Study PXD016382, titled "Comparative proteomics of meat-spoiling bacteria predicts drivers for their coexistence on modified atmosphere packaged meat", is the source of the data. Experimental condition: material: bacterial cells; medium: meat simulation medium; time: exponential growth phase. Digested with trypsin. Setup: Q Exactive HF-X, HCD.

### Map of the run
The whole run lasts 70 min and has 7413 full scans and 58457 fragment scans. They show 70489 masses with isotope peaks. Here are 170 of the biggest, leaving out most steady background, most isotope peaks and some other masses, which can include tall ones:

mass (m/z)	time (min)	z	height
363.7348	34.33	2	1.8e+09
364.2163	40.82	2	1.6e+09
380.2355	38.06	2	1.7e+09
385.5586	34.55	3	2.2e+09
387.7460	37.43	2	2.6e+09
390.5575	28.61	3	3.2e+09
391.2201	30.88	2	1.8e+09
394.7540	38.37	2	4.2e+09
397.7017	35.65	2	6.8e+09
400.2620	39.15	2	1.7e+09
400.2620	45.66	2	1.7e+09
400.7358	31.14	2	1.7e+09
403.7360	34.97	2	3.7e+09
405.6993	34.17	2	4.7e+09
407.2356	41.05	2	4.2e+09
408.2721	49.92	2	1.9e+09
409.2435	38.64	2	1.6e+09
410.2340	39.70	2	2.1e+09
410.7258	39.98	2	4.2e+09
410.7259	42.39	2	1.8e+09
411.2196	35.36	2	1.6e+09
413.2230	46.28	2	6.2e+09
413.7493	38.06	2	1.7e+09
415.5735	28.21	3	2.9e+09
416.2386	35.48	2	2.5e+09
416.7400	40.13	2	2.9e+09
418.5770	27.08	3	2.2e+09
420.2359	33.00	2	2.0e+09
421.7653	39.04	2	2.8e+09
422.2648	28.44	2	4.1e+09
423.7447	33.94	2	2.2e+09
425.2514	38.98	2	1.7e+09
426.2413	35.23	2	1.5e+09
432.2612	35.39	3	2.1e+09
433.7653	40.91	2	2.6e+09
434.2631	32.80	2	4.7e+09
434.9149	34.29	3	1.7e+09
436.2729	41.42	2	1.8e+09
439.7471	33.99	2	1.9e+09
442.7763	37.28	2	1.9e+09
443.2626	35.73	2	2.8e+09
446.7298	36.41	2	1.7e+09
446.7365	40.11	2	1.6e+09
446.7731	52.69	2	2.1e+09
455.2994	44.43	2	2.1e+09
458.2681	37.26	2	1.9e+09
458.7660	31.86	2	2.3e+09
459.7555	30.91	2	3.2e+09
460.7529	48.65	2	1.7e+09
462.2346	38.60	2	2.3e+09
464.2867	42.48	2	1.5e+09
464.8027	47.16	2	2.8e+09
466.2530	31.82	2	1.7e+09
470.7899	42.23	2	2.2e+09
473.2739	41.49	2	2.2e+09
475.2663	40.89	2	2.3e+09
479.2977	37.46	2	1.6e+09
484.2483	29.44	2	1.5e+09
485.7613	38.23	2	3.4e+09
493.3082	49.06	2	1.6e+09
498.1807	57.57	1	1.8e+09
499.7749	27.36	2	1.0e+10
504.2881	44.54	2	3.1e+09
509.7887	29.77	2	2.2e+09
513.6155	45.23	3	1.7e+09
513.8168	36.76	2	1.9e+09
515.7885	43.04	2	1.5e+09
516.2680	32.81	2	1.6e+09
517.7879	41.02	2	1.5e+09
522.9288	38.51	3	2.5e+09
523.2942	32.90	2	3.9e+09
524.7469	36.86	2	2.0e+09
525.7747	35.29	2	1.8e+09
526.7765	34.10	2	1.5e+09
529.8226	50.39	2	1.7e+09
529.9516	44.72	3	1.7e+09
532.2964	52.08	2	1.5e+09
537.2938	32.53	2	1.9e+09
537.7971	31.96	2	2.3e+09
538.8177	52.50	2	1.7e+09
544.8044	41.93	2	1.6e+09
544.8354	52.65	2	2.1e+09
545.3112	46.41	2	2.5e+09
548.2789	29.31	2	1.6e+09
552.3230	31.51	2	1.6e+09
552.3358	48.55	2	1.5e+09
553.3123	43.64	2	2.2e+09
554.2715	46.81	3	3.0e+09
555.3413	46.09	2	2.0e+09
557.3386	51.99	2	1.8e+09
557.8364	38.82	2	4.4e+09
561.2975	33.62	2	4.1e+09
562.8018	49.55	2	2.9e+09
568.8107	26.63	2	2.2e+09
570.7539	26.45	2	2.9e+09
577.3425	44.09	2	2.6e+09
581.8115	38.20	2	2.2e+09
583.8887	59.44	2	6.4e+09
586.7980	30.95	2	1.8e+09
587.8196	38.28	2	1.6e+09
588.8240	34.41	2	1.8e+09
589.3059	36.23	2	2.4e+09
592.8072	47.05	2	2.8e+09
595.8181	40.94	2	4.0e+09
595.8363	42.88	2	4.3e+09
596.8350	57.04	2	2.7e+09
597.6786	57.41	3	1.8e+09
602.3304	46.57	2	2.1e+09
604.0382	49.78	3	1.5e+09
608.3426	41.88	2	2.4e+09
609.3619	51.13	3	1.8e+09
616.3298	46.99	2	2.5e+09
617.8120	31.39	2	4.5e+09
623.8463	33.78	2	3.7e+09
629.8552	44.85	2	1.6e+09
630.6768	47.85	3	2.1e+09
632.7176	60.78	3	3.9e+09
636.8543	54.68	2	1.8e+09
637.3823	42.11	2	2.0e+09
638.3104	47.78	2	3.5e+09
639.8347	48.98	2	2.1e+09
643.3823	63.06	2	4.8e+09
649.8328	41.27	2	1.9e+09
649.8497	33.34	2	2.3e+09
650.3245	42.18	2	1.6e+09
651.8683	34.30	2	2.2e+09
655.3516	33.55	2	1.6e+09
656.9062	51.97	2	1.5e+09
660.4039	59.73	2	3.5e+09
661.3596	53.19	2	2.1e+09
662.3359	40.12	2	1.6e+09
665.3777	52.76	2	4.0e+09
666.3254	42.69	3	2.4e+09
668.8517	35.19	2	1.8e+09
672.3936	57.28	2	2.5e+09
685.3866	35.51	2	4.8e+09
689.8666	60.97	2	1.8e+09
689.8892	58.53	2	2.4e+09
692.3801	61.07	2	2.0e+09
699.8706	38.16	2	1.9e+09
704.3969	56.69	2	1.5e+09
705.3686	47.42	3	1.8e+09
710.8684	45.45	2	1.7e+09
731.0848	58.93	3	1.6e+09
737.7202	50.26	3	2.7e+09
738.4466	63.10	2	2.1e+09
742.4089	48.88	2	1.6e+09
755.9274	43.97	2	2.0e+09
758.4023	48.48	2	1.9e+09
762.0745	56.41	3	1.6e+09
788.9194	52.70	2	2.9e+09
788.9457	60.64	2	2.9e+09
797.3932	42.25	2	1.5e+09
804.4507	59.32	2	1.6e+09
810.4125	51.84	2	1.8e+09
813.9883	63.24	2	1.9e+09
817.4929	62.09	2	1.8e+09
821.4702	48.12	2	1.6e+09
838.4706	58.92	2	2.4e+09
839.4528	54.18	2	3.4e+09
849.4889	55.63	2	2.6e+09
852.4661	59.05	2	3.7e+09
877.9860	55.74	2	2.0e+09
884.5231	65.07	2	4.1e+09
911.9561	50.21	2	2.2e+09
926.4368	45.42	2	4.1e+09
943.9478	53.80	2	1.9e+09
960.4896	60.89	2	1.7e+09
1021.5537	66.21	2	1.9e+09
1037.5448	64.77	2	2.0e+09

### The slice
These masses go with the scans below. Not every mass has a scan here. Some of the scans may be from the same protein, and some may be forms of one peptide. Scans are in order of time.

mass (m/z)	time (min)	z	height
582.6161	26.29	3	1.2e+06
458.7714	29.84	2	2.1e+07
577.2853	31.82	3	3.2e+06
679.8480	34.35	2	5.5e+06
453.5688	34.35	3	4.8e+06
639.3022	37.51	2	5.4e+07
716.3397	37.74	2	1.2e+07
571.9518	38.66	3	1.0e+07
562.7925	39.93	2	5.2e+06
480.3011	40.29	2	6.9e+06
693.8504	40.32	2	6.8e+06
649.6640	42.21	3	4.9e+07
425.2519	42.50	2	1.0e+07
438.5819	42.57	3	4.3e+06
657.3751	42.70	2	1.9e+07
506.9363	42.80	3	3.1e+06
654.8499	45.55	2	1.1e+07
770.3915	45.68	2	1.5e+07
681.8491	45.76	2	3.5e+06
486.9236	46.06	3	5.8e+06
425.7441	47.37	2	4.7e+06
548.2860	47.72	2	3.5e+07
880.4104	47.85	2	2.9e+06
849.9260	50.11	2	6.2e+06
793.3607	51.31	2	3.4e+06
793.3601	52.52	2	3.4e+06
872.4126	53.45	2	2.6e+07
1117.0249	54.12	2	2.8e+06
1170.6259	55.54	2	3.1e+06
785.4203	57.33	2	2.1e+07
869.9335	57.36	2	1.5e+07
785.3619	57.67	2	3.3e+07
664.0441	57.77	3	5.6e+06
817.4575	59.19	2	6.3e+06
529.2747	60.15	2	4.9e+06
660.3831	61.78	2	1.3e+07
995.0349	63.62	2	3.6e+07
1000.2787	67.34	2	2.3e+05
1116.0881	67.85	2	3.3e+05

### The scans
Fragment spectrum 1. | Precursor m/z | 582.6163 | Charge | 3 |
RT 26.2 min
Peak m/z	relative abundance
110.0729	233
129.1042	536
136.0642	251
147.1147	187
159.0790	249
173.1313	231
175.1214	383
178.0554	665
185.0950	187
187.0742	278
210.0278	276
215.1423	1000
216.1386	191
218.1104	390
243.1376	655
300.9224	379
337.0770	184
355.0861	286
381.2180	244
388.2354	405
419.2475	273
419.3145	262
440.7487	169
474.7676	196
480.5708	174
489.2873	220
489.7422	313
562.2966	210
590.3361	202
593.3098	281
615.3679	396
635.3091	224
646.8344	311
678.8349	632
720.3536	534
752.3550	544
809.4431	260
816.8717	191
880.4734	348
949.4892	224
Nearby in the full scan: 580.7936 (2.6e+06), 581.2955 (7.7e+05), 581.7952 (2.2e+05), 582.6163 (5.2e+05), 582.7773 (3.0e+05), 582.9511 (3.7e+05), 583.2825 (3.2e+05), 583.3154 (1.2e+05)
Fragment assignments:
175.1214  y1 +R
388.2354  y4 +AAA
615.3679  y6 +NI
809.4431  y8 +GH
880.4734  y9 +A
440.7487  y9(2+)
635.3091  y12(2+) +M[Oxidation]NQ
678.8349  y13(2+) +S
752.3550  y14(2+) +M[Oxidation]
816.8717  y15(2+) +E
243.1376  b2 +IE
646.8344  y13-CH4SO(2+)
720.3536  y14-CH4SO(2+)
215.1423  a2
110.0729  H immonium
Rank 1: IEM[Oxidation]SM[Oxidation]NQAGHNIAAAR (high, 99%)
From: Peptidase M16 (CNY62_03405, A0A1D2KBB4)

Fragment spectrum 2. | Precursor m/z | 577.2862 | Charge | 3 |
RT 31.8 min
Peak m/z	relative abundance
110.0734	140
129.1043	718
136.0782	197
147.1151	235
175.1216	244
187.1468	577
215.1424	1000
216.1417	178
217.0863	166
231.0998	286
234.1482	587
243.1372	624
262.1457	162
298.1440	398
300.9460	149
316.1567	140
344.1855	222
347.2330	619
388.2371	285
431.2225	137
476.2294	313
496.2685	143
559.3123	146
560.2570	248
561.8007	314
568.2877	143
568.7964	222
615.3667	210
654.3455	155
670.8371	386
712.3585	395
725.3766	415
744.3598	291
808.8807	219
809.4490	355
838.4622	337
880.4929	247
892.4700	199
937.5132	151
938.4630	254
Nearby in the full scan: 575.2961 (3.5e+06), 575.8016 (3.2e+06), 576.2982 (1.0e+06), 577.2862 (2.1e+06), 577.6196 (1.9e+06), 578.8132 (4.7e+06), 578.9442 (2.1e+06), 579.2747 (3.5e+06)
Relative to scan 1, the neutral mass is about 15.99 Da lighter. Shared peaks include scan 1's b2, y1, y4, y6, y8 and y9. Moved by the same mass, divided by the ion's charge: scan 1's y13(2+) to 670.8371, y14(2+) to 744.3598, y15(2+) to 808.8807.
Fragment assignments:
175.1216  y1 +R
388.2371  y4 +AAA
615.3667  y6 +NI
809.4490  y8 +GH
880.4929  y9 +A
561.8007  y11(2+) +NQ
670.8371  y13(2+) +SM
744.3598  y14(2+) +M[Oxidation]
808.8807  y15(2+) +E
243.1372  b2 +IE
496.2685  y10-NH3(2+)
712.3585  y14-CH4SO(2+)
215.1424  a2
110.0734  H immonium
Rank 1: IEM[Oxidation]SMNQAGHNIAAAR (fairly high, 95%); IEMSM[Oxidation]NQAGHNIAAAR (very low, 5%)
The site of the modification is ambiguous.
From: Peptidase M16 (CNY62_03405, A0A1D2KBB4)
Likely interfering peptide: DTVLANEHVR, charge 2, m/z 577.31; its peaks: b2 217.0863, b3 316.1567, y5 654.3455, y6 725.3766, y7 838.4622

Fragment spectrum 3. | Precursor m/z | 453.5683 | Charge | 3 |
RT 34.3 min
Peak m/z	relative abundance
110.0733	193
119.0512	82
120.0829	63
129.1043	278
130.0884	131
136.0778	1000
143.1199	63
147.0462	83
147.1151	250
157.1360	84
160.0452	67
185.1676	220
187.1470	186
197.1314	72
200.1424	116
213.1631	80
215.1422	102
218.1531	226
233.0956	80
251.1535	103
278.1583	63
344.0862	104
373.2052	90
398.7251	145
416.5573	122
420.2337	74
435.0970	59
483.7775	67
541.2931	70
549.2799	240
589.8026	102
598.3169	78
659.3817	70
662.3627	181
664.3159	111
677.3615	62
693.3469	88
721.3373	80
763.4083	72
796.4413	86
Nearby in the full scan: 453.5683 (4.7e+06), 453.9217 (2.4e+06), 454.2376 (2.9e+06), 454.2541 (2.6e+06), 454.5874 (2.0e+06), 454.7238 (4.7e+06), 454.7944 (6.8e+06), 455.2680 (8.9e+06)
Fragment assignments:
147.1151  y1 +K
218.1531  y2 +A
659.3817  y6
796.4413  y7 +H
398.7251  y7(2+)
483.7775  y9(2+) +GI
541.2931  y10(2+) +D
598.3169  y11(2+) +N
129.1043  y1-H2O
130.0884  y1-NH3
200.1424  y2-H2O
589.8026  y11-NH3(2+)
251.1535  internal IH
110.0733  H immonium
136.0778  Y immonium
Rank 1: YNDGIHQALEAK (high, 99%)
From: Protein translocase subunit SecA (secA, A0A1D2LN33)

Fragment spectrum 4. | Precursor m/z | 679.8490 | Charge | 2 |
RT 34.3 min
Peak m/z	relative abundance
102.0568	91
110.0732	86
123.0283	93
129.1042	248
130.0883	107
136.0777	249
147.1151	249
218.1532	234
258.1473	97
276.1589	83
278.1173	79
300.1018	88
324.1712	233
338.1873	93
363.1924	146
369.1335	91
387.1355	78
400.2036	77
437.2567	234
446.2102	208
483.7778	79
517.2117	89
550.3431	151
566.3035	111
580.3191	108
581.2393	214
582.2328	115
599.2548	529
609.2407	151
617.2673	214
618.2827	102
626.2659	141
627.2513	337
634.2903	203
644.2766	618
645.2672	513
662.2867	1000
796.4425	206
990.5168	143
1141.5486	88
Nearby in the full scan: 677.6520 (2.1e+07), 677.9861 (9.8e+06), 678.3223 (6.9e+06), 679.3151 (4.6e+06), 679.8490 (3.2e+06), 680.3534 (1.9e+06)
The same neutral mass as scan 3, at another charge and at about the same time. Shared peaks include that scan's y1, y2, y7 and y9(2+).
Fragment assignments:
147.1151  y1 +K
218.1532  y2 +A
796.4425  y7
483.7778  y9(2+) +GI
278.1173  b2 +YN
1141.5486  b10
129.1042  y1-H2O
130.0883  y1-NH3
102.0568  E immonium
110.0732  H immonium
136.0777  Y immonium
Rank 1: YNDGIHQALEAK (fairly high, 90%)
From: Protein translocase subunit SecA (secA, A0A1D2LN33)

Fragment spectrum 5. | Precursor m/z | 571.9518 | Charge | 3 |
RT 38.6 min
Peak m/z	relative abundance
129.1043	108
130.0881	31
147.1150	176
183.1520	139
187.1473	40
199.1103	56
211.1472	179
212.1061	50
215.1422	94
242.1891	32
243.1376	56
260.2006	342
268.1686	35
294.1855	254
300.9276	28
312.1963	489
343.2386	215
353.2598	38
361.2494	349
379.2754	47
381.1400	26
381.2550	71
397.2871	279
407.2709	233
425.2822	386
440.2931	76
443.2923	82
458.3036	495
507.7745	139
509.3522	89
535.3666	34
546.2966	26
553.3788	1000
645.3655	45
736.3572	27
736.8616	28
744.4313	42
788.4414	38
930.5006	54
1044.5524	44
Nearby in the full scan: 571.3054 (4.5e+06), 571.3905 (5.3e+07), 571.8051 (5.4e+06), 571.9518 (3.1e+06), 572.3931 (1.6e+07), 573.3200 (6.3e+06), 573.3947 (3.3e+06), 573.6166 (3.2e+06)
Fragment assignments:
736.3572  y14(2+)
243.1376  b2 +IE
215.1422  a2
736.8616  y14(2+) isotope
Rank 1: IEMSMNQAGHNIAAAR (low, 45%); something else (low, 55%)
From: Peptidase M16 (CNY62_03405, A0A1D2KBB4), if the peptide is right

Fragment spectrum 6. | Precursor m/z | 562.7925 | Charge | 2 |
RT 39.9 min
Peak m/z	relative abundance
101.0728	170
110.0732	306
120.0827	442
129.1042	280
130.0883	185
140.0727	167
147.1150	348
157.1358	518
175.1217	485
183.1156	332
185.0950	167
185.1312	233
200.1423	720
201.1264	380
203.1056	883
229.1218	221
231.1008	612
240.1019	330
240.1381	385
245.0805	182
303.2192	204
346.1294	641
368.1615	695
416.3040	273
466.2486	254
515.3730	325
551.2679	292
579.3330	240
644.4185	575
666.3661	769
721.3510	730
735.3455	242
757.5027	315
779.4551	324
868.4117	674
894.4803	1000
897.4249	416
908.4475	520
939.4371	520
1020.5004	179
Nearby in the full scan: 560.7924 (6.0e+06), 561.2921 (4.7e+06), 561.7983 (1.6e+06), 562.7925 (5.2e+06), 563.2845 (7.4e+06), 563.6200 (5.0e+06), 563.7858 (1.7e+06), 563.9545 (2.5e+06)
Fragment assignments:
175.1217  y1 +R
466.2486  y3 +YQ
579.3330  y4 +L
666.3661  y5 +S
779.4551  y6 +L
894.4803  y7 +D
231.1008  b2 +TE
346.1294  b3 +D
203.1056  a2
101.0728  Q immonium
Rank 1: TEDLSLYQR (high, 99%)
From: Protein translocase subunit SecA (secA, A0A1D2LN33)

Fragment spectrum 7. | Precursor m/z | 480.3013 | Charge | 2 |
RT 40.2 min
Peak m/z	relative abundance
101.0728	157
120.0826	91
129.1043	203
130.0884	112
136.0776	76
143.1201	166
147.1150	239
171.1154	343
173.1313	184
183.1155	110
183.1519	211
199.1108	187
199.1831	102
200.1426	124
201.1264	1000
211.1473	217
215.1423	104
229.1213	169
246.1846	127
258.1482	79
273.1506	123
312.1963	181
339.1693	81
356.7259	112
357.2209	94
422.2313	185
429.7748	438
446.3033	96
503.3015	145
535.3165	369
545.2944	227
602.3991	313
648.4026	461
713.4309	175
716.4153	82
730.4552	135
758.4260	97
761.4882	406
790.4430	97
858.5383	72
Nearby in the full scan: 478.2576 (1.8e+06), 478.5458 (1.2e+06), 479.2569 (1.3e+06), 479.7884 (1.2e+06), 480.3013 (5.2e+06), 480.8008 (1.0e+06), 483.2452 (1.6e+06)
Fragment assignments:
147.1150  y1 +K
422.2313  y4 +SST
535.3165  y5 +I
648.4026  y6 +I
761.4882  y7 +L
858.5383  y8 +P
429.7748  y8(2+)
199.1108  b2 +TP
312.1963  b3 +L
129.1043  y1-H2O
130.0884  y1-NH3
171.1154  a2
Rank 1: TPLIISSTK (high, 99%)
From: Protein translocase subunit SecA (secA, A0A1D2LN33)

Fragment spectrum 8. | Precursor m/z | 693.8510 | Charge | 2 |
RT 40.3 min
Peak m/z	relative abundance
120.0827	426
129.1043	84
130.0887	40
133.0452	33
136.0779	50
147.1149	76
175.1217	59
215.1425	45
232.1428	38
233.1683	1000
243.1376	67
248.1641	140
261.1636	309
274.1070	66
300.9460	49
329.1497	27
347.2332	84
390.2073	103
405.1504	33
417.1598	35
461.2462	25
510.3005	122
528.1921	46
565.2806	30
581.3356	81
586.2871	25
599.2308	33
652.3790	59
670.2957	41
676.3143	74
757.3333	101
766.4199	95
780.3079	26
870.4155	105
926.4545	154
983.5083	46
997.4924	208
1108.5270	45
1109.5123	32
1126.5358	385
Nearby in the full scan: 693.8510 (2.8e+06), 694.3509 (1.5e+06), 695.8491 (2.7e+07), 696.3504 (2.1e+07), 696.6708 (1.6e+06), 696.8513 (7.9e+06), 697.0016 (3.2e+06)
Fragment assignments:
147.1149  y1 +K
248.1641  y2 +T
347.2332  y3 +V
510.3005  y4 +Y
581.3356  y5 +A
652.3790  y6 +A
766.4199  y7 +N
926.4545  y8 +C[Carbamidomethyl]
997.4924  y9 +A
1126.5358  y10 +E
261.1636  b2 +FI
390.2073  b3 +E
461.2462  b4 +A
129.1043  y1-H2O
130.0887  y1-NH3
1108.5270  y10-H2O
1109.5123  y10-NH3
233.1683  a2
215.1425  internal IE-CO
243.1376  internal IE
417.1598  internal AC[Carbamidomethyl]NA
120.0827  F immonium
133.0452  C(cam) immonium
136.0779  Y immonium
Rank 1: FIEAC[Carbamidomethyl]NAAYVTK (high, 99%)
From: Protein translocase subunit SecA (secA, A0A1D2LN33)

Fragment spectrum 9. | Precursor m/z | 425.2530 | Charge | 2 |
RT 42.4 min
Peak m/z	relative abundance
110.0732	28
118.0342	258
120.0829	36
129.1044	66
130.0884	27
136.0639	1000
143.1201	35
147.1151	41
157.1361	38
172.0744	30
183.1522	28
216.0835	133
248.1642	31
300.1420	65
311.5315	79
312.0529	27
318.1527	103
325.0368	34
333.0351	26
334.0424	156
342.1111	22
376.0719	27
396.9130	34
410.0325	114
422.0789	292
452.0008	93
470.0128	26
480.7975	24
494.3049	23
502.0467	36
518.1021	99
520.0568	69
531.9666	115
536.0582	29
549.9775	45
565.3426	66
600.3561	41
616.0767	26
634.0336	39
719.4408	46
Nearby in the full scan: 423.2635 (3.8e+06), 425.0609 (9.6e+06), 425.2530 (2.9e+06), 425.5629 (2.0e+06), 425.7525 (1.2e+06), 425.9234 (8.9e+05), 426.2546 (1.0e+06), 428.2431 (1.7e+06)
Fragment assignments:
147.1151  y1 +K
248.1642  y2 +T
494.3049  y4 +FV
565.3426  y5 +A
172.0744  b2 +NG
129.1044  y1-H2O
130.0884  y1-NH3
120.0829  F immonium
Rank 1: NGLAFVTK (fairly high, 90%)
From: Peptidase M16 (CNY62_03405, A0A1D2KBB4)

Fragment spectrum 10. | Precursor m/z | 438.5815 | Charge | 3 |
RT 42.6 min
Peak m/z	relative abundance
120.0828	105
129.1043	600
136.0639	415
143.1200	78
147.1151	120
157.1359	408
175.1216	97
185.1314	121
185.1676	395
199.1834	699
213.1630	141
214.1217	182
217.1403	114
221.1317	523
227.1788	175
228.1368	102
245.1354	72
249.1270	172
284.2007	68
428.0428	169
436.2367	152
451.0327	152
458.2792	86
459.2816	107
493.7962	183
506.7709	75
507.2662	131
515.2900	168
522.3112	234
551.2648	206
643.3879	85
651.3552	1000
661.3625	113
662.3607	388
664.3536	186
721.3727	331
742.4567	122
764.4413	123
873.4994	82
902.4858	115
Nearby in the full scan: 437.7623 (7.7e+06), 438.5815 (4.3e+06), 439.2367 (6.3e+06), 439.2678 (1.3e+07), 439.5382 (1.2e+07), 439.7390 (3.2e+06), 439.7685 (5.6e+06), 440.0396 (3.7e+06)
Fragment assignments:
147.1151  y1 +K
902.4858  y7
185.1314  b2 +AI
284.2007  b3 +V
506.7709  y8-H2O(2+)
507.2662  y8-NH3(2+)
157.1359  a2
Rank 1: AIVQEVYHNLK (fairly high, 90%)
From: Protein translocase subunit SecA (secA, A0A1D2LN33)

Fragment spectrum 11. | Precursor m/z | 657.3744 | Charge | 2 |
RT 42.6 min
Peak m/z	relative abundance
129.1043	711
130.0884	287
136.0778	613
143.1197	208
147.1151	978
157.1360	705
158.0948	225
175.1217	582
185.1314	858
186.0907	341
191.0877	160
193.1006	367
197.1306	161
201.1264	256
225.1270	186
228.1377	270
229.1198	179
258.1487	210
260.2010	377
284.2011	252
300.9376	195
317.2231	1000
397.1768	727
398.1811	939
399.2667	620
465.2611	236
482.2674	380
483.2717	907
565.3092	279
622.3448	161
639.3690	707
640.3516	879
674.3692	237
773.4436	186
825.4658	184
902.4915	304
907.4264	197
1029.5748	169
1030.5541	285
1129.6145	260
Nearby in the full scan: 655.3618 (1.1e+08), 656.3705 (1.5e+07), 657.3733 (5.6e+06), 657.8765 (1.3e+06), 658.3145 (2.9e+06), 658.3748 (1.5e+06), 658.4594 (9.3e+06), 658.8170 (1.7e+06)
The same neutral mass as scan 10, in a different charge state and at about the same time. Shared peaks include scan 10's b2, b3, y1 and y7.
Fragment assignments:
147.1151  y1 +K
260.2010  y2 +L
674.3692  y5 +YHN
773.4436  y6 +V
902.4915  y7 +E
1030.5541  y8 +Q
1129.6145  y9 +V
565.3092  y9(2+)
185.1314  b2 +AI
284.2011  b3 +V
129.1043  y1-H2O
130.0884  y1-NH3
157.1360  a2
136.0778  Y immonium
Rank 1: AIVQEVYHNLK (high, 99%)
From: Protein translocase subunit SecA (secA, A0A1D2LN33)

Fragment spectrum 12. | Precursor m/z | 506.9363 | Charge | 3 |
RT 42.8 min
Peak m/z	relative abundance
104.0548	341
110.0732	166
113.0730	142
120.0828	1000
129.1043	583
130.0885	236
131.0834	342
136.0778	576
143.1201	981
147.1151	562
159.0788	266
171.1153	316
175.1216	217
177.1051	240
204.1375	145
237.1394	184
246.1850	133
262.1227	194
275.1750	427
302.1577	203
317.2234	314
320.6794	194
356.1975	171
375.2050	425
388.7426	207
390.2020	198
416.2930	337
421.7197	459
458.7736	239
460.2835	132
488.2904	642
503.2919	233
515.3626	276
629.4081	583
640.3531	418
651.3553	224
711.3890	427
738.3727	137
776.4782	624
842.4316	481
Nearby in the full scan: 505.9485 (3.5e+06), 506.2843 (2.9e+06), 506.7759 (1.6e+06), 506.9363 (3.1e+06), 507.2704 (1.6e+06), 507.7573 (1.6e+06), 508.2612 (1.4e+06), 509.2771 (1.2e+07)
Fragment assignments:
175.1216  y1 +R
375.2050  y3 +AE
488.2904  y4 +L
651.3553  y5 +Y
104.0548  M immonium
110.0732  H immonium
136.0778  Y immonium
Rank 1: VHLMTANTYLAER (fairly high, 90%)
From: Protein translocase subunit SecA (secA, A0A1D2LN33)

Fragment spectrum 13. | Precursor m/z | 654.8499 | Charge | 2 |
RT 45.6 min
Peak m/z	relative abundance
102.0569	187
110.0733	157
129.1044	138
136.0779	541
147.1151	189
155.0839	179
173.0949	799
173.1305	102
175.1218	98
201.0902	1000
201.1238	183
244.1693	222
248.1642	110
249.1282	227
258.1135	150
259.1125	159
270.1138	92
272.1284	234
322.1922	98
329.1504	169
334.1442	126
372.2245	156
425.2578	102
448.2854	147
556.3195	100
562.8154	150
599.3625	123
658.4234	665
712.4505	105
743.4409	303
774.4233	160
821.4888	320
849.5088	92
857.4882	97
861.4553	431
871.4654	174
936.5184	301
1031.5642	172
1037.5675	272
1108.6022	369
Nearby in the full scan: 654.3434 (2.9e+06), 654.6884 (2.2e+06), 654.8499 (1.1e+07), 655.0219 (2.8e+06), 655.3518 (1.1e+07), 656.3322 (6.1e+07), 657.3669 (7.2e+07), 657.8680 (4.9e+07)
Fragment assignments:
147.1151  y1 +K
248.1642  y2 +T
448.2854  y4 +SL
658.4234  y6 +PL
821.4888  y7 +Y
936.5184  y8 +D
1037.5675  y9 +T
1108.6022  y10 +A
201.0902  b2 +AE
272.1284  b3 +A
129.1044  y1-H2O
173.0949  a2
102.0569  E immonium
136.0779  Y immonium
Rank 1: AEATDYPLSLTK (high, 99%)
From: Peptidase M16 (CNY62_03405, A0A1D2KBB4)
Likely interfering peptide: EFGLSTEQLQR, charge 2, m/z 654.34; its peaks: y1 175.1218, b3 334.1442, y6 774.4233, y7 861.4553, y9 1031.5642

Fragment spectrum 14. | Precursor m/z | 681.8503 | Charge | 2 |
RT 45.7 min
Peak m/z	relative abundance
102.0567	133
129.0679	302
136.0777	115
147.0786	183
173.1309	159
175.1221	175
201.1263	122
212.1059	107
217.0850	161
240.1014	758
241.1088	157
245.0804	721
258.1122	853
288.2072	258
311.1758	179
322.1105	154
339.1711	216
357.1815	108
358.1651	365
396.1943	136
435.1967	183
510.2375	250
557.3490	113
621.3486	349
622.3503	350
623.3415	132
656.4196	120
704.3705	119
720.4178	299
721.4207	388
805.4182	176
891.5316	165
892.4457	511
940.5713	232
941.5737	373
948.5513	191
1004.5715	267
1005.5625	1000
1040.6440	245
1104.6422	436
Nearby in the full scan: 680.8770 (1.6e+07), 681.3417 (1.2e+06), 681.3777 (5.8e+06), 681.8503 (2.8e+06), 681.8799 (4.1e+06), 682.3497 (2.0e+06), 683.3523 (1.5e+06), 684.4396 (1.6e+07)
Fragment assignments:
175.1221  y1 +R
288.2072  y2 +I
704.3705  y6
805.4182  y7 +T
892.4457  y8 +S
245.0804  b2 +DE
358.1651  b3 +I
217.0850  a2
102.0567  E immonium
Rank 1: DEILSTTAEDIR (high, 99%)
From: Peptidase M16 (CNY62_03405, A0A1D2KBB4)
Likely interfering peptide: EQVGGGLVTVM[Oxidation]VR, charge 2, m/z 680.88; its peaks: b2 258.1122, b3 357.1815, y5 621.3486, y6 720.4178, y10 1004.5715

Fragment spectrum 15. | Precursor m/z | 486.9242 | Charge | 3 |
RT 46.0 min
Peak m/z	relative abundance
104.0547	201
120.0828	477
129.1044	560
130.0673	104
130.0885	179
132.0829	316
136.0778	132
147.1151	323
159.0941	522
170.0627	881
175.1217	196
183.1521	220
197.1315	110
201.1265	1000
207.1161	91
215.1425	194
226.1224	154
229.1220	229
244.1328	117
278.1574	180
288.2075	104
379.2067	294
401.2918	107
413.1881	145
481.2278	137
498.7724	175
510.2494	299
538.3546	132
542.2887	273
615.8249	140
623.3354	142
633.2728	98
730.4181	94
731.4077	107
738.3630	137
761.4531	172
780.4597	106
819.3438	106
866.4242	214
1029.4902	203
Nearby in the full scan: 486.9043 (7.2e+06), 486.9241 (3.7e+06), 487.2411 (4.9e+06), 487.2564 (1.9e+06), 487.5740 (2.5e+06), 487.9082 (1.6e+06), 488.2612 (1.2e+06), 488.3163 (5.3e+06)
Fragment assignments:
175.1217  y1 +R
288.2075  y2 +I
401.2918  y3 +L
538.3546  y4 +H
780.4597  y6 +NQ
498.7724  y8(2+) +SE
542.2887  y9(2+) +S
615.8249  y10(2+) +F
229.1220  b2 +DL
201.1265  a2
120.0828  F immonium
Rank 1: DLFSSENQHLIR (high, 99%)
From: Protein translocase subunit SecA (secA, A0A1D2LN33)
Likely interfering peptide: WDKYGADLMTMK, charge 3, m/z 486.90; its peaks: y1 147.1151, y2 278.1574, y3 379.2067, y4 510.2494, y5 623.3354, y6 738.3630, y8 866.4242, y9 1029.4902

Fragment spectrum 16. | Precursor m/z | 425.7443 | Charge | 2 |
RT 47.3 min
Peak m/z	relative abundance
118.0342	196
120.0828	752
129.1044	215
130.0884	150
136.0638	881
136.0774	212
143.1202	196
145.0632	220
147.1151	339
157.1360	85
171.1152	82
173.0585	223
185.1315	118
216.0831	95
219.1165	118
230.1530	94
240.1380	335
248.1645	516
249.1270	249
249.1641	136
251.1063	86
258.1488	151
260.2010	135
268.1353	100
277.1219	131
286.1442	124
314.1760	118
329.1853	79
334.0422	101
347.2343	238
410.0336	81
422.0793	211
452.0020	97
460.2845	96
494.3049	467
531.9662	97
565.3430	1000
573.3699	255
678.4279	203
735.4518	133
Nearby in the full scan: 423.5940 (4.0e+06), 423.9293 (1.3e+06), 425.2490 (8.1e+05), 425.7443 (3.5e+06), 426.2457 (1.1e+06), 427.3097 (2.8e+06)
Against scan 9, the neutral mass is about 0.98 Da heavier. Shared peaks include that scan's y1, y2, y4 and y5. Moved by the same mass: scan 9's b2 to 173.0585.
Fragment assignments:
147.1151  y1 +K
248.1645  y2 +T
347.2343  y3 +V
494.3049  y4 +F
565.3430  y5 +A
678.4279  y6 +L
735.4518  y7 +G
173.0585  b2 +N[Deamidated]G
286.1442  b3 +L
129.1044  y1-H2O
130.0884  y1-NH3
230.1530  y2-H2O
268.1353  b3-H2O
145.0632  a2
258.1488  a3
143.1202  internal GL-CO
157.1360  internal LA-CO
171.1152  internal GL
185.1315  internal LA
219.1165  internal AF
120.0828  F immonium
Rank 1: N[Deamidated]GLAFVTK (high, 99%)
From: Peptidase M16 (CNY62_03405, A0A1D2KBB4)

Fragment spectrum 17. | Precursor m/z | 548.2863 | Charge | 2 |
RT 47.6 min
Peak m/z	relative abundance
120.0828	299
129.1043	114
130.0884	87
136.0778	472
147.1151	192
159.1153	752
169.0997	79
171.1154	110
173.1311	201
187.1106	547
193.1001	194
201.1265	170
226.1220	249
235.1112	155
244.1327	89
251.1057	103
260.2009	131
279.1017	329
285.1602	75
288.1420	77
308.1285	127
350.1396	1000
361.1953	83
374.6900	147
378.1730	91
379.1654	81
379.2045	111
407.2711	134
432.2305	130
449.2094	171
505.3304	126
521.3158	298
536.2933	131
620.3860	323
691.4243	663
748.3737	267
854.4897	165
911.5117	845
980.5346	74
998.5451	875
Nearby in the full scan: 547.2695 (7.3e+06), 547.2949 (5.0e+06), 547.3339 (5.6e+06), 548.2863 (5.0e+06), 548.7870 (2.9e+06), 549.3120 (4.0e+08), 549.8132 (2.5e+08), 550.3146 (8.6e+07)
Fragment assignments:
536.2933  y4
748.3737  y6 +PD
374.6900  y6(2+)
201.1265  b2 +SL
173.1311  a2
120.0828  F immonium
136.0778  Y immonium
Rank 1: SLFPDTPYR (fairly high, 90%)
From: Peptidase M16 (CNY62_03405, A0A1D2KBB4)

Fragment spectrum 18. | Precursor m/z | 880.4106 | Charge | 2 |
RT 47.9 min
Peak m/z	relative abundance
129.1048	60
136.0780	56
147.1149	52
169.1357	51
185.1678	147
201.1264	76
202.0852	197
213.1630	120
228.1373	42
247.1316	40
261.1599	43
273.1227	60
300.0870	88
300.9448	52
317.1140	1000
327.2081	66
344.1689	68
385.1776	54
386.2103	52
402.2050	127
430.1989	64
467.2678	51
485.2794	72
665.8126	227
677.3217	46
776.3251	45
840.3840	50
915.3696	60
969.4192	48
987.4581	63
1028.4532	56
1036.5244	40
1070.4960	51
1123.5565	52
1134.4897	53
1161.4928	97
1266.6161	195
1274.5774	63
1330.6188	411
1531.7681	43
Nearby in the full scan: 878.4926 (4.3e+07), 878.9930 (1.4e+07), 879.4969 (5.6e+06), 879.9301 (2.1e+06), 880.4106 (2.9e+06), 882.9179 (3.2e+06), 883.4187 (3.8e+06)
Fragment assignments:
147.1149  y1 +K
261.1599  y2 +N
677.3217  y6
840.3840  y7 +Y
987.4581  y8 +F
1134.4897  y9 +M[Oxidation]
1330.6188  y11 +PV
665.8126  y11(2+)
202.0852  b2 +SN
317.1140  b3 +D
430.1989  b4 +I
129.1048  y1-H2O
1070.4960  y9-CH4SO
1266.6161  y11-CH4SO
300.0870  b3-NH3
402.2050  a4
344.1689  internal PVM[Oxidation]
136.0780  Y immonium
Rank 1: SNDIPVM[Oxidation]FYEADTNK (high, 99%)
From: Peptidase M16 (CNY62_03405, A0A1D2KBB4)

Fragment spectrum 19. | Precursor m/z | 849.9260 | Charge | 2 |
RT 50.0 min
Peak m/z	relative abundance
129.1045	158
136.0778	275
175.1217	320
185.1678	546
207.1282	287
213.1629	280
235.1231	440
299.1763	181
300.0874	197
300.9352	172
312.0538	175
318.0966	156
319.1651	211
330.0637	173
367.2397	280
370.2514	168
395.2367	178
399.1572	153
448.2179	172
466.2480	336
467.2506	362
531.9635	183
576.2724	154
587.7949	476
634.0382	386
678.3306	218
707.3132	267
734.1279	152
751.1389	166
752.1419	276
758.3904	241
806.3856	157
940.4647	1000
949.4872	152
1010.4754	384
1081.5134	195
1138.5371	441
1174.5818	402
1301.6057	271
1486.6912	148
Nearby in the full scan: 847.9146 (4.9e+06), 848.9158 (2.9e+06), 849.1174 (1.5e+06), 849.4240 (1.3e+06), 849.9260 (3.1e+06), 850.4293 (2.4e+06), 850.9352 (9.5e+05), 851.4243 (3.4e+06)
Fragment assignments:
319.1651  y3 +N[Deamidated]GK
576.2724  y5 +QE
707.3132  y6 +M
806.3856  y7 +V
1010.4754  y9 +GF
1081.5134  y10 +A
1138.5371  y11 +G
1301.6057  y12 +Y
1486.6912  y15 +GGA
213.1629  b2 +VL
129.1045  y1-H2O
185.1678  a2
299.1763  internal LGGA
136.0778  Y immonium
Rank 1: VLGGAYGAGFVMQEN[Deamidated]GK (fairly high, 90%)
From: Peptidase M16 (CNY62_03405, A0A1D2KBB4)

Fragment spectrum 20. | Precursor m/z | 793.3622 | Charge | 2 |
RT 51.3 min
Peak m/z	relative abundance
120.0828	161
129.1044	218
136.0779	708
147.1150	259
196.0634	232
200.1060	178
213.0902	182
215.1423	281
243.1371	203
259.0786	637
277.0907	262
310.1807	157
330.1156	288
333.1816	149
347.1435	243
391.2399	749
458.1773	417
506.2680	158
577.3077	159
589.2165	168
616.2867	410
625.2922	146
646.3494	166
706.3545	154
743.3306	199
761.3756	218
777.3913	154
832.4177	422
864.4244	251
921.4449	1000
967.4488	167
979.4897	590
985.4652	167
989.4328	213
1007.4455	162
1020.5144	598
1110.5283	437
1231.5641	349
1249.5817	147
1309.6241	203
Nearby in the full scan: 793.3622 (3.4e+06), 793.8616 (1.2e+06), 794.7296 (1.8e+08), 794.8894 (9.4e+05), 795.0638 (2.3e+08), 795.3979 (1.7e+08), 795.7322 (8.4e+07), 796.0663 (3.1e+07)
Fragment assignments:
147.1150  y1 +K
333.1816  y3 +DA
646.3494  y6 +ALE
761.3756  y7 +D
832.4177  y8 +A
979.4897  y9 +F
1110.5283  y10 +M
1309.6241  y12 +AQ
277.0907  b2 +EM[Oxidation]
129.1044  y1-H2O
213.0902  b2-CH4SO
259.0786  b2-H2O
330.1156  b3-H2O
458.1773  b4-H2O
589.2165  b5-H2O
347.1435  internal M[Oxidation]AQ
120.0828  F immonium
Rank 1: EM[Oxidation]AQMFADALEDAK (high, 99%)
From: Peptidase M16 (CNY62_03405, A0A1D2KBB4)

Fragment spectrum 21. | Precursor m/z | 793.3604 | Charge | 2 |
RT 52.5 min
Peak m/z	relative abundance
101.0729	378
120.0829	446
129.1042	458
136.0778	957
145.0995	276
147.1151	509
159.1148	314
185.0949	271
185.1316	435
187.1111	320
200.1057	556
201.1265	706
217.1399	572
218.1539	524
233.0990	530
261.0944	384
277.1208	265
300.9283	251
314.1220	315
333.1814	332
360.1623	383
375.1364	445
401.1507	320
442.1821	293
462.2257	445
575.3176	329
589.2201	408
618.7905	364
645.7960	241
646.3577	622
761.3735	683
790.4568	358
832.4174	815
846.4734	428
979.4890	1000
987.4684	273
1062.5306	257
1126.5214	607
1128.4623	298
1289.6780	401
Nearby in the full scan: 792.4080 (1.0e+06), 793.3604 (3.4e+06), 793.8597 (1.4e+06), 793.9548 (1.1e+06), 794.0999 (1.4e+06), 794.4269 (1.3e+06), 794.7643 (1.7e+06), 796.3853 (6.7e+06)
The same precursor as scan 20. A modification may sit on another residue here, which would move the fragments between the two sites. Shared peaks include that scan's y1, y3, y6, y7, y8 and y9.
Fragment assignments:
147.1151  y1 +K
218.1539  y2 +A
333.1814  y3 +D
462.2257  y4 +E
575.3176  y5 +L
646.3577  y6 +A
761.3735  y7 +D
832.4174  y8 +A
979.4890  y9 +F
1126.5214  y10 +M[Oxidation]
261.0944  b2 +EM
129.1042  y1-H2O
201.1265  y2-NH3
1062.5306  y10-CH4SO
618.7905  y11-H2O(2+)
314.1220  b3-H2O
442.1821  b4-H2O
589.2201  b5-H2O
233.0990  a2
185.1316  internal AL
200.1057  internal AQ
101.0729  Q immonium
120.0829  F immonium
Rank 1: EMAQM[Oxidation]FADALEDAK (high, 99%)
From: Peptidase M16 (CNY62_03405, A0A1D2KBB4)

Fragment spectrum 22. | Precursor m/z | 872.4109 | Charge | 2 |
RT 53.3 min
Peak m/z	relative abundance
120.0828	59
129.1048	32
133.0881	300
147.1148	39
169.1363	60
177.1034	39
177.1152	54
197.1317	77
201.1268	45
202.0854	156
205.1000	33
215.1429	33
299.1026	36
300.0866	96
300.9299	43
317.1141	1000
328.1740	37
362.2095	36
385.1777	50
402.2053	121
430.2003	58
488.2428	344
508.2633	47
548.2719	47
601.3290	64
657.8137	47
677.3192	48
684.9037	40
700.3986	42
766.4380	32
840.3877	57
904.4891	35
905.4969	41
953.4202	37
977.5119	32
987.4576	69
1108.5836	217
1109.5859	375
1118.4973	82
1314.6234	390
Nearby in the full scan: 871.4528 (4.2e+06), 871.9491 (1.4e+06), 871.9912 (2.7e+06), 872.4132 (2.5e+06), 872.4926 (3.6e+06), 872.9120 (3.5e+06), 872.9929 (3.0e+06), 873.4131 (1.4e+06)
Against scan 18, this peptide measures about 16.00 Da lighter. Shared peaks include scan 18's b2, b3, b4, y1, y6, y7 and y8. Shifted by that mass, divided by the ion's charge: that scan's y9 to 1118.4973, y11 to 1314.6234, y11(2+) to 657.8137.
Fragment assignments:
147.1148  y1 +K
362.2095  y3 +TN
548.2719  y5 +AD
677.3192  y6 +E
840.3877  y7 +Y
987.4576  y8 +F
1118.4973  y9 +M
1314.6234  y11 +PV
657.8137  y11(2+)
202.0854  b2 +SN
317.1141  b3 +D
430.2003  b4 +I
129.1048  y1-H2O
299.1026  b3-H2O
300.0866  b3-NH3
402.2053  a4
169.1363  internal PV-CO
197.1317  internal PV
328.1740  internal PVM
120.0828  F immonium
Rank 1: SNDIPVMFYEADTNK (high, 99%)
From: Peptidase M16 (CNY62_03405, A0A1D2KBB4)

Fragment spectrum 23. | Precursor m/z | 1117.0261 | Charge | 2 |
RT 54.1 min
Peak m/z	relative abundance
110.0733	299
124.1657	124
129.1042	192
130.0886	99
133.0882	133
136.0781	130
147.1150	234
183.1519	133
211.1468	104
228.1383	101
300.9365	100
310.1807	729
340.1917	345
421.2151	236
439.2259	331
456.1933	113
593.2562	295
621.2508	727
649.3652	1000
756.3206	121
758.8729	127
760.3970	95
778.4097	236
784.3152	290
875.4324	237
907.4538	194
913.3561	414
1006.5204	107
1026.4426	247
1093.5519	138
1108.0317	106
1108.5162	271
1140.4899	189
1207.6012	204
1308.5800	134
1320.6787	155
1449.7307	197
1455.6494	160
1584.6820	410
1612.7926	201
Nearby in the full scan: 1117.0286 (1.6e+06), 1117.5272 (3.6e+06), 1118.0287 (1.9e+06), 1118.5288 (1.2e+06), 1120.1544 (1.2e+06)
Fragment assignments:
147.1150  y1 +K
310.1807  y2 +Y
439.2259  y3 +E
649.3652  y5 +PI
778.4097  y6 +E
907.4538  y7 +E
1006.5204  y8 +V
1093.5519  y9 +S
1207.6012  y10 +N
1320.6787  y11 +L
1449.7307  y12 +E
1612.7926  y13 +Y
875.4324  y14(2+) +H
621.2508  b5
784.3152  b6 +Y
913.3561  b7 +E
1026.4426  b8 +L
1140.4899  b9 +N
1455.6494  b12 +SVE
1584.6820  b13 +E
129.1042  y1-H2O
130.0886  y1-NH3
421.2151  y3-H2O
760.3970  y6-H2O
1308.5800  b11-H2O
593.2562  a5
756.3206  a6
1108.5162  parent-NH3(2+)
183.1519  internal PI-CO
211.1468  internal PI
228.1383  internal LN
340.1917  internal EPI
110.0733  H immonium
136.0781  Y immonium
Rank 1: [Gln->pyro-Glu]-QEGWHYELNSVEEPIEYK (high, 99%)
From: Peptidase M16 (CNY62_03405, A0A1D2KBB4)

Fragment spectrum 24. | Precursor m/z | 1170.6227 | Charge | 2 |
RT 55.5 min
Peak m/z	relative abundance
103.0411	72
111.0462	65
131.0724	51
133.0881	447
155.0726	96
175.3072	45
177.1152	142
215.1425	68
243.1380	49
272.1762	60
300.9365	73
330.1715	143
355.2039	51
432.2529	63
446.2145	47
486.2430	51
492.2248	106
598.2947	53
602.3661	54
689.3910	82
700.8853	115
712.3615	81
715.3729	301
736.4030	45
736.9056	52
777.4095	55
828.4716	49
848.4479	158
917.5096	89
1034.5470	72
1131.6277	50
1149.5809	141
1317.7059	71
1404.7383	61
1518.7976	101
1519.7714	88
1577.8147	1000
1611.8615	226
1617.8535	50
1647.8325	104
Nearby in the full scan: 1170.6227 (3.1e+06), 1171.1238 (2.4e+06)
Fragment assignments:
1611.8615  y14
736.4030  y6-H2O
598.2947  b6-H2O
712.3615  b7-NH3
Rank 1: VENTTAIPYQLALGDLHEEVK (low, 60%); something else (low, 40%)
From: Peptidase M16 (CNY62_03405, A0A1D2KBB4), if the peptide is right

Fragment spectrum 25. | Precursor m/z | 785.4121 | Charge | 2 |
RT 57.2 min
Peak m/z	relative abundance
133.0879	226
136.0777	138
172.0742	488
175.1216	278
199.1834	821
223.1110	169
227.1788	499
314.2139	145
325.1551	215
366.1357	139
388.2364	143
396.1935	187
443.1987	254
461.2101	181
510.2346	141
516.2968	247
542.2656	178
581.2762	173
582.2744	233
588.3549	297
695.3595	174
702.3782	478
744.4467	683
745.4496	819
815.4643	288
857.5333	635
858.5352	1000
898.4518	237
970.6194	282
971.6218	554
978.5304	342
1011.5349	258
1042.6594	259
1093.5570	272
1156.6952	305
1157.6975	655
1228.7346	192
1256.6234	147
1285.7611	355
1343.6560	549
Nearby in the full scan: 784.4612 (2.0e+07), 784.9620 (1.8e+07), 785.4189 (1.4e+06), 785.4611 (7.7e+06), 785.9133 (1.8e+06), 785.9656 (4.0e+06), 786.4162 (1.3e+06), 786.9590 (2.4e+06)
Fragment assignments:
175.1216  y1 +R
516.2968  y4 +NQV
702.3782  y5 +W
815.4643  y6 +L
978.5304  y7 +Y
1093.5570  y8 +D
1256.6234  y9 +Y
1343.6560  y10 +S
227.1788  b2 +IL
314.2139  b3 +S
199.1834  a2
366.1357  internal SYD
136.0777  Y immonium
Rank 1: ILSYDYLWNQVR (fairly high, 90%)
From: Peptidase M16 (CNY62_03405, A0A1D2KBB4)
Likely interfering peptide: GNLGANAILGVSIAAAR, charge 2, m/z 784.46; its peaks: b2 172.0742, y4 388.2364, y6 588.3549, y8 744.4467, y9 857.5333, y10 970.6194

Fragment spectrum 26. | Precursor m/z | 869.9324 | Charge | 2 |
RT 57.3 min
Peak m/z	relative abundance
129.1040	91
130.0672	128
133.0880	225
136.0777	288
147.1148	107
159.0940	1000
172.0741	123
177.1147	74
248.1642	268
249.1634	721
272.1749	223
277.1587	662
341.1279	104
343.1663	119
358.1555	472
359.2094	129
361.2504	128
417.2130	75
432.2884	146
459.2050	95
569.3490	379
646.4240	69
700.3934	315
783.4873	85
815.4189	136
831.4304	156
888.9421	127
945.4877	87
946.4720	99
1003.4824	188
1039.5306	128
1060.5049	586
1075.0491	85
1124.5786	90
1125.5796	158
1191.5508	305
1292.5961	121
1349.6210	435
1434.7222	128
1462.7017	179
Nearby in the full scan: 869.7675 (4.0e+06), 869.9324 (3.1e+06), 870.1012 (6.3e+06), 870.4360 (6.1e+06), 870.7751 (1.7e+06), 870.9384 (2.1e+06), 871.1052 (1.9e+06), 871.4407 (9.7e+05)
Fragment assignments:
272.1749  y2 +PR
359.2094  y3 +S
569.3490  y5 +PL
700.3934  y6 +M
815.4189  y7 +D
1003.4824  y9 +GM
1060.5049  y10 +G
1191.5508  y11 +M
1292.5961  y12 +T
1349.6210  y13 +G
1462.7017  y14 +I
277.1587  b2 +YI
249.1634  a2
136.0777  Y immonium
Rank 1: YIIGTMGGMDMPLSPR (high, 99%)
From: Peptidase M16 (CNY62_03405, A0A1D2KBB4)
Likely interfering peptide: NGWTASTIDGGLSC[Carbamidomethyl]QFEHTLAITK, charge 3, m/z 869.77; its peaks: y1 147.1148, b2 172.0741, y2 248.1642, b3 358.1555, y3 361.2504, y4 432.2884, b4 459.2050, y6 646.4240, y7 783.4873, y12 1434.7222

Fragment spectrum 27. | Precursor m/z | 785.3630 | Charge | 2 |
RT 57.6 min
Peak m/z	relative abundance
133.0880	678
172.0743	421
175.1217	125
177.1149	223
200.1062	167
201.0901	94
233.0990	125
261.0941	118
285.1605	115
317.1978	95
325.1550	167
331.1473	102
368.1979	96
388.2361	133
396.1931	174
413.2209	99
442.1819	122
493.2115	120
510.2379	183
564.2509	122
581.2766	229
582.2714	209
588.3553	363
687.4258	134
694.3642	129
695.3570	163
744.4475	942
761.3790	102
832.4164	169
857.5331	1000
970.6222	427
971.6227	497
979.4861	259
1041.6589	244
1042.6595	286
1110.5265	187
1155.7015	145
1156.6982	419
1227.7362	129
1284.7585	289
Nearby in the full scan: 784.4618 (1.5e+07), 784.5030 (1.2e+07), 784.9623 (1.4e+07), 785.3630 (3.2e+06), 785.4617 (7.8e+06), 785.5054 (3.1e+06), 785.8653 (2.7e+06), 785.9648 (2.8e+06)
Against scan 21, this peptide measures about 15.99 Da lighter. Shared peaks include scan 21's b2, y7, y8 and y9. Shifted by that mass: that scan's y10 to 1110.5265.
Fragment assignments:
761.3790  y7
832.4164  y8 +A
979.4861  y9 +F
1110.5265  y10 +M
261.0941  b2 +EM
442.1819  b4-H2O
233.0990  a2
Rank 1: EMAQMFADALEDAK (fairly high, 90%)
From: Peptidase M16 (CNY62_03405, A0A1D2KBB4)
Likely interfering peptide: GNLGANAILGVSIAAAR, charge 2, m/z 784.46; its peaks: b2 172.0743, y1 175.1217, b3 285.1605, y3 317.1978, y4 388.2361, b5 413.2209, y6 588.3553, y7 687.4258, y8 744.4475, y9 857.5331, y10 970.6222, y11 1041.6589, y12 1155.7015

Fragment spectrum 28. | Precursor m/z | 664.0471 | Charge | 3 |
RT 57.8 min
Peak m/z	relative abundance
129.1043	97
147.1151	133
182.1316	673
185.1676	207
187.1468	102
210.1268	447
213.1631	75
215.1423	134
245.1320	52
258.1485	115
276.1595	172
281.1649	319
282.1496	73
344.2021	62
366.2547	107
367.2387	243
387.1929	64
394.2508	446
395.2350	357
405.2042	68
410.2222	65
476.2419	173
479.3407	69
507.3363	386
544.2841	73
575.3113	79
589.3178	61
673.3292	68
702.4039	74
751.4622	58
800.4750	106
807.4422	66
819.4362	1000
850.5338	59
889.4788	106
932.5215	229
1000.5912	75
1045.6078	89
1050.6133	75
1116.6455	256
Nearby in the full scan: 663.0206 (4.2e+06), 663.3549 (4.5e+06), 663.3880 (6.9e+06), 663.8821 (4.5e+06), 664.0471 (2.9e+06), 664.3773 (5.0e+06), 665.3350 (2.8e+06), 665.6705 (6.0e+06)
Fragment assignments:
147.1151  y1 +K
807.4422  y7
889.4788  y16(2+)
213.1631  b2 +LV
185.1676  a2
Rank 1: LVSEGIDKDLIESAIM[Oxidation]LK (low, 60%); something else (low, 40%)
From: Peptidase M16 (CNY62_03405, A0A1D2KBB4), if the peptide is right

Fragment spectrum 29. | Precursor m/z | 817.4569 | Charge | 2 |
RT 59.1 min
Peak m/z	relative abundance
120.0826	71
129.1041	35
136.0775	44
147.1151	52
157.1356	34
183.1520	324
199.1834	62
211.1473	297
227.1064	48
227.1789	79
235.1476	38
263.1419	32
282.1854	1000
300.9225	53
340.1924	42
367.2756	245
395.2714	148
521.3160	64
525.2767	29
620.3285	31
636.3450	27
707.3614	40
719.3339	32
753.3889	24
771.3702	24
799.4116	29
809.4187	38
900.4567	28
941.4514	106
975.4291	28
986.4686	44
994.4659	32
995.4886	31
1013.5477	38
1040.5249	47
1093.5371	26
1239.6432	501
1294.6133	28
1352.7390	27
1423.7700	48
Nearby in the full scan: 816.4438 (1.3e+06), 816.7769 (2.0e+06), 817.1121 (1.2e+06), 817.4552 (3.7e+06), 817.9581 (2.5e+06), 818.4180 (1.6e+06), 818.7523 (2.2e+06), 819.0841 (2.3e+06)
Fragment assignments:
147.1151  y1 +K
521.3160  y4 +QFV
636.3450  y5 +D
799.4116  y6 +Y
900.4567  y7 +T
1013.5477  y8 +L
1239.6432  y10 +PE
620.3285  y10(2+)
1352.7390  y11 +I
1423.7700  y12 +A
211.1473  b2 +PI
282.1854  b3 +A
395.2714  b4 +I
129.1041  y1-H2O
183.1520  a2
367.2756  a4
227.1064  internal PE
340.1924  internal IPE
719.3339  internal PELTYD
120.0826  F immonium
136.0775  Y immonium
Rank 1: PIAIPELTYDQFVK (high, 99%)
From: Peptidase M16 (CNY62_03405, A0A1D2KBB4)

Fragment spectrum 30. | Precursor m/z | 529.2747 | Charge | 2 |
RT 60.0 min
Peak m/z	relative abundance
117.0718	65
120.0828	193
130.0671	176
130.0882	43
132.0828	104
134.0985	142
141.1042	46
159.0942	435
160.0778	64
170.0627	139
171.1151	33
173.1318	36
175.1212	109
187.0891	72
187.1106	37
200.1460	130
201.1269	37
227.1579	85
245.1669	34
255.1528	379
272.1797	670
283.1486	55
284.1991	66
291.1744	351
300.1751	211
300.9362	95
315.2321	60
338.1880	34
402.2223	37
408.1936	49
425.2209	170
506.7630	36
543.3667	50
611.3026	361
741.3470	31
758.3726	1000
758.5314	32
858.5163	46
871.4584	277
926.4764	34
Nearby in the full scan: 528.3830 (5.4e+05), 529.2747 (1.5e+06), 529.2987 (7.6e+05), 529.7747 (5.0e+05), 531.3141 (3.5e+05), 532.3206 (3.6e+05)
Fragment assignments:
175.1212  y1 +R
338.1880  y2 +Y
425.2209  y3 +S
611.3026  y4 +W
758.3726  y5 +F
871.4584  y6 +L
300.1751  b2 +WL
408.1936  y3-NH3
741.3470  y5-NH3
272.1797  a2
120.0828  F immonium
159.0942  W immonium
Rank 1: WLFWSYR (high, 99%)
From: Peptidase M16 (CNY62_03405, A0A1D2KBB4)

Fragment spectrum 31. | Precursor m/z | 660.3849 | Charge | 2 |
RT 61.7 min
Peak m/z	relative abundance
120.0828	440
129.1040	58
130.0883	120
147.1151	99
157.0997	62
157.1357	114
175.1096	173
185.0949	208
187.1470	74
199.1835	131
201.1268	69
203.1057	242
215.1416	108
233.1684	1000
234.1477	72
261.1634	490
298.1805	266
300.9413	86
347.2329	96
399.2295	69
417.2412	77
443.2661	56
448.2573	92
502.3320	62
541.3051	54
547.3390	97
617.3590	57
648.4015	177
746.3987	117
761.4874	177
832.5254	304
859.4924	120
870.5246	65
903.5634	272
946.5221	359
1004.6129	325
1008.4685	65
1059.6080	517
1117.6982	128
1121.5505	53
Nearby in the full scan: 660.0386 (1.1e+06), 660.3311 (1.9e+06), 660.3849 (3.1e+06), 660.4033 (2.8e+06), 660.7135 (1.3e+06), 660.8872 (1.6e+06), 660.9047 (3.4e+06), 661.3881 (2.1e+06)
Fragment assignments:
147.1151  y1 +K
502.3320  y4 +ELL
617.3590  y5 +D
746.3987  y6 +E
859.4924  y7 +L
946.5221  y8 +S
1059.6080  y9 +L
261.1634  b2 +FI
129.1040  y1-H2O
130.0883  y1-NH3
233.1684  a2
201.1268  internal LS
120.0828  F immonium
Rank 1: FILSLEDELLK (high, 99%)
From: Protein translocase subunit SecA (secA, A0A1D2LN33)
Likely interfering peptide: TTLTAAITTVLSK, charge 2, m/z 660.40; its peaks: b2 203.1057, y2 234.1477, y3 347.2329, b4 417.2412, y6 648.4015, y7 761.4874, y8 832.5254, y9 903.5634, y10 1004.6129, y11 1117.6982

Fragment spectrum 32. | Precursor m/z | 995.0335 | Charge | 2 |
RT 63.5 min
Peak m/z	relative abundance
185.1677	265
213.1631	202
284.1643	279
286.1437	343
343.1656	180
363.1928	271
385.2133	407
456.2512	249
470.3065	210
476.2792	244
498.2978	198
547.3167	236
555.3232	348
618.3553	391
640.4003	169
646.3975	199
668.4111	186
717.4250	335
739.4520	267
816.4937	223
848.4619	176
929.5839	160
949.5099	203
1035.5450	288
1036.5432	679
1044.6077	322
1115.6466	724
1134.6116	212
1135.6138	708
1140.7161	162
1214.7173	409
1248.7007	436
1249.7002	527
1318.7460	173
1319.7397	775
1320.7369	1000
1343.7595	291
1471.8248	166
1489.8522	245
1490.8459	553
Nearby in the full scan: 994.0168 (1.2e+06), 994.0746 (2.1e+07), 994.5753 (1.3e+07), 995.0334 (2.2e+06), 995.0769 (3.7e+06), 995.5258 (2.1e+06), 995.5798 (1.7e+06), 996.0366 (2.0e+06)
Fragment assignments:
547.3167  y5
618.3553  y6 +A
717.4250  y7 +V
816.4937  y8 +V
929.5839  y9 +L
1044.6077  y10 +D
1115.6466  y11 +A
1214.7173  y12 +V
1343.7595  y13 +E
1471.8248  y14 +Q
284.1643  b3-H2O
286.1437  internal VAD
Rank 1: TSLSEQEVADLVVATADLK (fairly high, 90%)
From: Peptidase M16 (CNY62_03405, A0A1D2KBB4)

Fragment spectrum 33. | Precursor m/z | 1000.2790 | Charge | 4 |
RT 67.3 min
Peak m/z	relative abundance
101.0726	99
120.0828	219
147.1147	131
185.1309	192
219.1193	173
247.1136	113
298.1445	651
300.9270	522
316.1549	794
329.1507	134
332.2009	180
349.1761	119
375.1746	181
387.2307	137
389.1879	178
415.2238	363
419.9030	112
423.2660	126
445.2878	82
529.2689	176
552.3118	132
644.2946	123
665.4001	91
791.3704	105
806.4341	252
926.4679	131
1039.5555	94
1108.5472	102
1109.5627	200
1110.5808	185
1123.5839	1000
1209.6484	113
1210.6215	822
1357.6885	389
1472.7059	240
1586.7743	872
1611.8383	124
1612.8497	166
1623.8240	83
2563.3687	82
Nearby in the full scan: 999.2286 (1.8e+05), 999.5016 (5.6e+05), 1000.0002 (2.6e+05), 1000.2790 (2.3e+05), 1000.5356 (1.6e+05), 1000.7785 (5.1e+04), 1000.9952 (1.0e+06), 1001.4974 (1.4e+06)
Fragment assignments:
147.1147  y1 +K
926.4679  y8
1039.5555  y9 +L
806.4341  y14(2+)
185.1309  b2 +LA
332.2009  b3 +F
445.2878  b4 +L
1123.5839  b10
387.2307  internal TTAI
389.1879  internal PYQ
101.0726  Q immonium
120.0828  F immonium
Rank 1: LAFLDAEYLSEFEKVENTTAIPYQLALGDLHEEVK isolated at M+2 (fairly high, 85%); something else (very low, 15%)
From: Peptidase M16 (CNY62_03405, A0A1D2KBB4)

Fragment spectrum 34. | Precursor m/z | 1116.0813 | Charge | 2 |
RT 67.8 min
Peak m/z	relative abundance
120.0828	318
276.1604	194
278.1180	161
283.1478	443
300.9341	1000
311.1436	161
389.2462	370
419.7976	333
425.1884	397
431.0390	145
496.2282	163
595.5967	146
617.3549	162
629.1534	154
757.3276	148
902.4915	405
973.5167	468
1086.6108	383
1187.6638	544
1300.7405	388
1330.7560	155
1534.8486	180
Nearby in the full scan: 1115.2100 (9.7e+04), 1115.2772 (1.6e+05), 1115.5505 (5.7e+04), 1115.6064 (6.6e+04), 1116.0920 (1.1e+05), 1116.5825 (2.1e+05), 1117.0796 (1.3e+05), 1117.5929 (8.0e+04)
Fragment assignments:
276.1604  y2 +EK
389.2462  y3 +L
617.3549  y5 +DI
902.4915  y8 +GDL
973.5167  y9 +A
1086.6108  y10 +L
1187.6638  y11 +T
1300.7405  y12 +I
1534.8486  y14 +SF
311.1436  b2 +FY
425.1884  b3 +N
496.2282  b4 +A
283.1478  a2
278.1180  internal YN
120.0828  F immonium
Rank 1: FYNASNSFITLAGDLDILEK (high, 99%)
From: Peptidase M16 (CNY62_03405, A0A1D2KBB4)

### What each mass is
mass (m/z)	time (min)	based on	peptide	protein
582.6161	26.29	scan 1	IEM[Oxidation]SM[Oxidation]NQAGHNIAAAR	Peptidase M16 (A0A1D2KBB4)
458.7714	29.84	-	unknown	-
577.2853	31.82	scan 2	IEM[Oxidation]SMNQAGHNIAAAR (site uncertain)	Peptidase M16 (A0A1D2KBB4)
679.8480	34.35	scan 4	YNDGIHQALEAK	secA
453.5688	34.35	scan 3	YNDGIHQALEAK	secA
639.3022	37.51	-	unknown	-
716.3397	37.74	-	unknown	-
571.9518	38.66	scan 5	IEMSMNQAGHNIAAAR (only a guess)	Peptidase M16 (A0A1D2KBB4), if the peptide is right
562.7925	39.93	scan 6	TEDLSLYQR	secA
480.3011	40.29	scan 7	TPLIISSTK	secA
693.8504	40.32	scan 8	FIEAC[Carbamidomethyl]NAAYVTK	secA
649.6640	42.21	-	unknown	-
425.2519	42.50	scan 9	NGLAFVTK	Peptidase M16 (A0A1D2KBB4)
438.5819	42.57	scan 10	AIVQEVYHNLK	secA
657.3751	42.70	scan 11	AIVQEVYHNLK	secA
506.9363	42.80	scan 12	VHLMTANTYLAER	secA
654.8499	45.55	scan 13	AEATDYPLSLTK	Peptidase M16 (A0A1D2KBB4)
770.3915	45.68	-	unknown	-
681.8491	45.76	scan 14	DEILSTTAEDIR	Peptidase M16 (A0A1D2KBB4)
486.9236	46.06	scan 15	DLFSSENQHLIR	secA
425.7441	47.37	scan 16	N[Deamidated]GLAFVTK	Peptidase M16 (A0A1D2KBB4)
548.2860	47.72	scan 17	SLFPDTPYR	Peptidase M16 (A0A1D2KBB4)
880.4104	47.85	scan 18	SNDIPVM[Oxidation]FYEADTNK	Peptidase M16 (A0A1D2KBB4)
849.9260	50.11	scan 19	VLGGAYGAGFVMQEN[Deamidated]GK	Peptidase M16 (A0A1D2KBB4)
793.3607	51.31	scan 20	EM[Oxidation]AQMFADALEDAK	Peptidase M16 (A0A1D2KBB4)
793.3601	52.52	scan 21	EMAQM[Oxidation]FADALEDAK	Peptidase M16 (A0A1D2KBB4)
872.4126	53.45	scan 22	SNDIPVMFYEADTNK	Peptidase M16 (A0A1D2KBB4)
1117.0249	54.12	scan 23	[Gln->pyro-Glu]-QEGWHYELNSVEEPIEYK	Peptidase M16 (A0A1D2KBB4)
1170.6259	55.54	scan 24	VENTTAIPYQLALGDLHEEVK (uncertain)	Peptidase M16 (A0A1D2KBB4), if the peptide is right
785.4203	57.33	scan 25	ILSYDYLWNQVR	Peptidase M16 (A0A1D2KBB4)
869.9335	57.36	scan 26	YIIGTMGGMDMPLSPR	Peptidase M16 (A0A1D2KBB4)
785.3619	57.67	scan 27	EMAQMFADALEDAK	Peptidase M16 (A0A1D2KBB4)
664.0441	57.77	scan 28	LVSEGIDKDLIESAIM[Oxidation]LK (uncertain)	Peptidase M16 (A0A1D2KBB4), if the peptide is right
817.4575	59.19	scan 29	PIAIPELTYDQFVK	Peptidase M16 (A0A1D2KBB4)
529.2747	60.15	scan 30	WLFWSYR	Peptidase M16 (A0A1D2KBB4)
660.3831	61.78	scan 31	FILSLEDELLK	secA
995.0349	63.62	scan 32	TSLSEQEVADLVVATADLK	Peptidase M16 (A0A1D2KBB4)
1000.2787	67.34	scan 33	LAFLDAEYLSEFEKVENTTAIPYQLALGDLHEEVK isolated at M+2	Peptidase M16 (A0A1D2KBB4)
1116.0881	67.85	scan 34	FYNASNSFITLAGDLDILEK	Peptidase M16 (A0A1D2KBB4)

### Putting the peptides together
- Scans 1, 2, 9, 13, 14, 16, 17, 18, 19, 20, 21, 22, 23, 25, 26, 27, 29, 30, 32, 33 and 34: 16 peptides of Peptidase M16 (CNY62_03405, A0A1D2KBB4). These scans cover residues 145-162, 187-195, 202-215, 220-274, 488-506, 531-557, 642-649, 673-688, 821-856, 887-902 and 926-951 of its 974 residues. Scans 5, 24 and 28 may belong here too.
- Scans 3, 4, 6, 7, 8, 10, 11, 12, 15 and 31: 8 peptides of Protein translocase subunit SecA (secA, A0A1D2LN33). These scans cover residues 119-131, 214-231, 271-282, 323-334, 411-421, 531-541 and 745-756 of its 806 residues.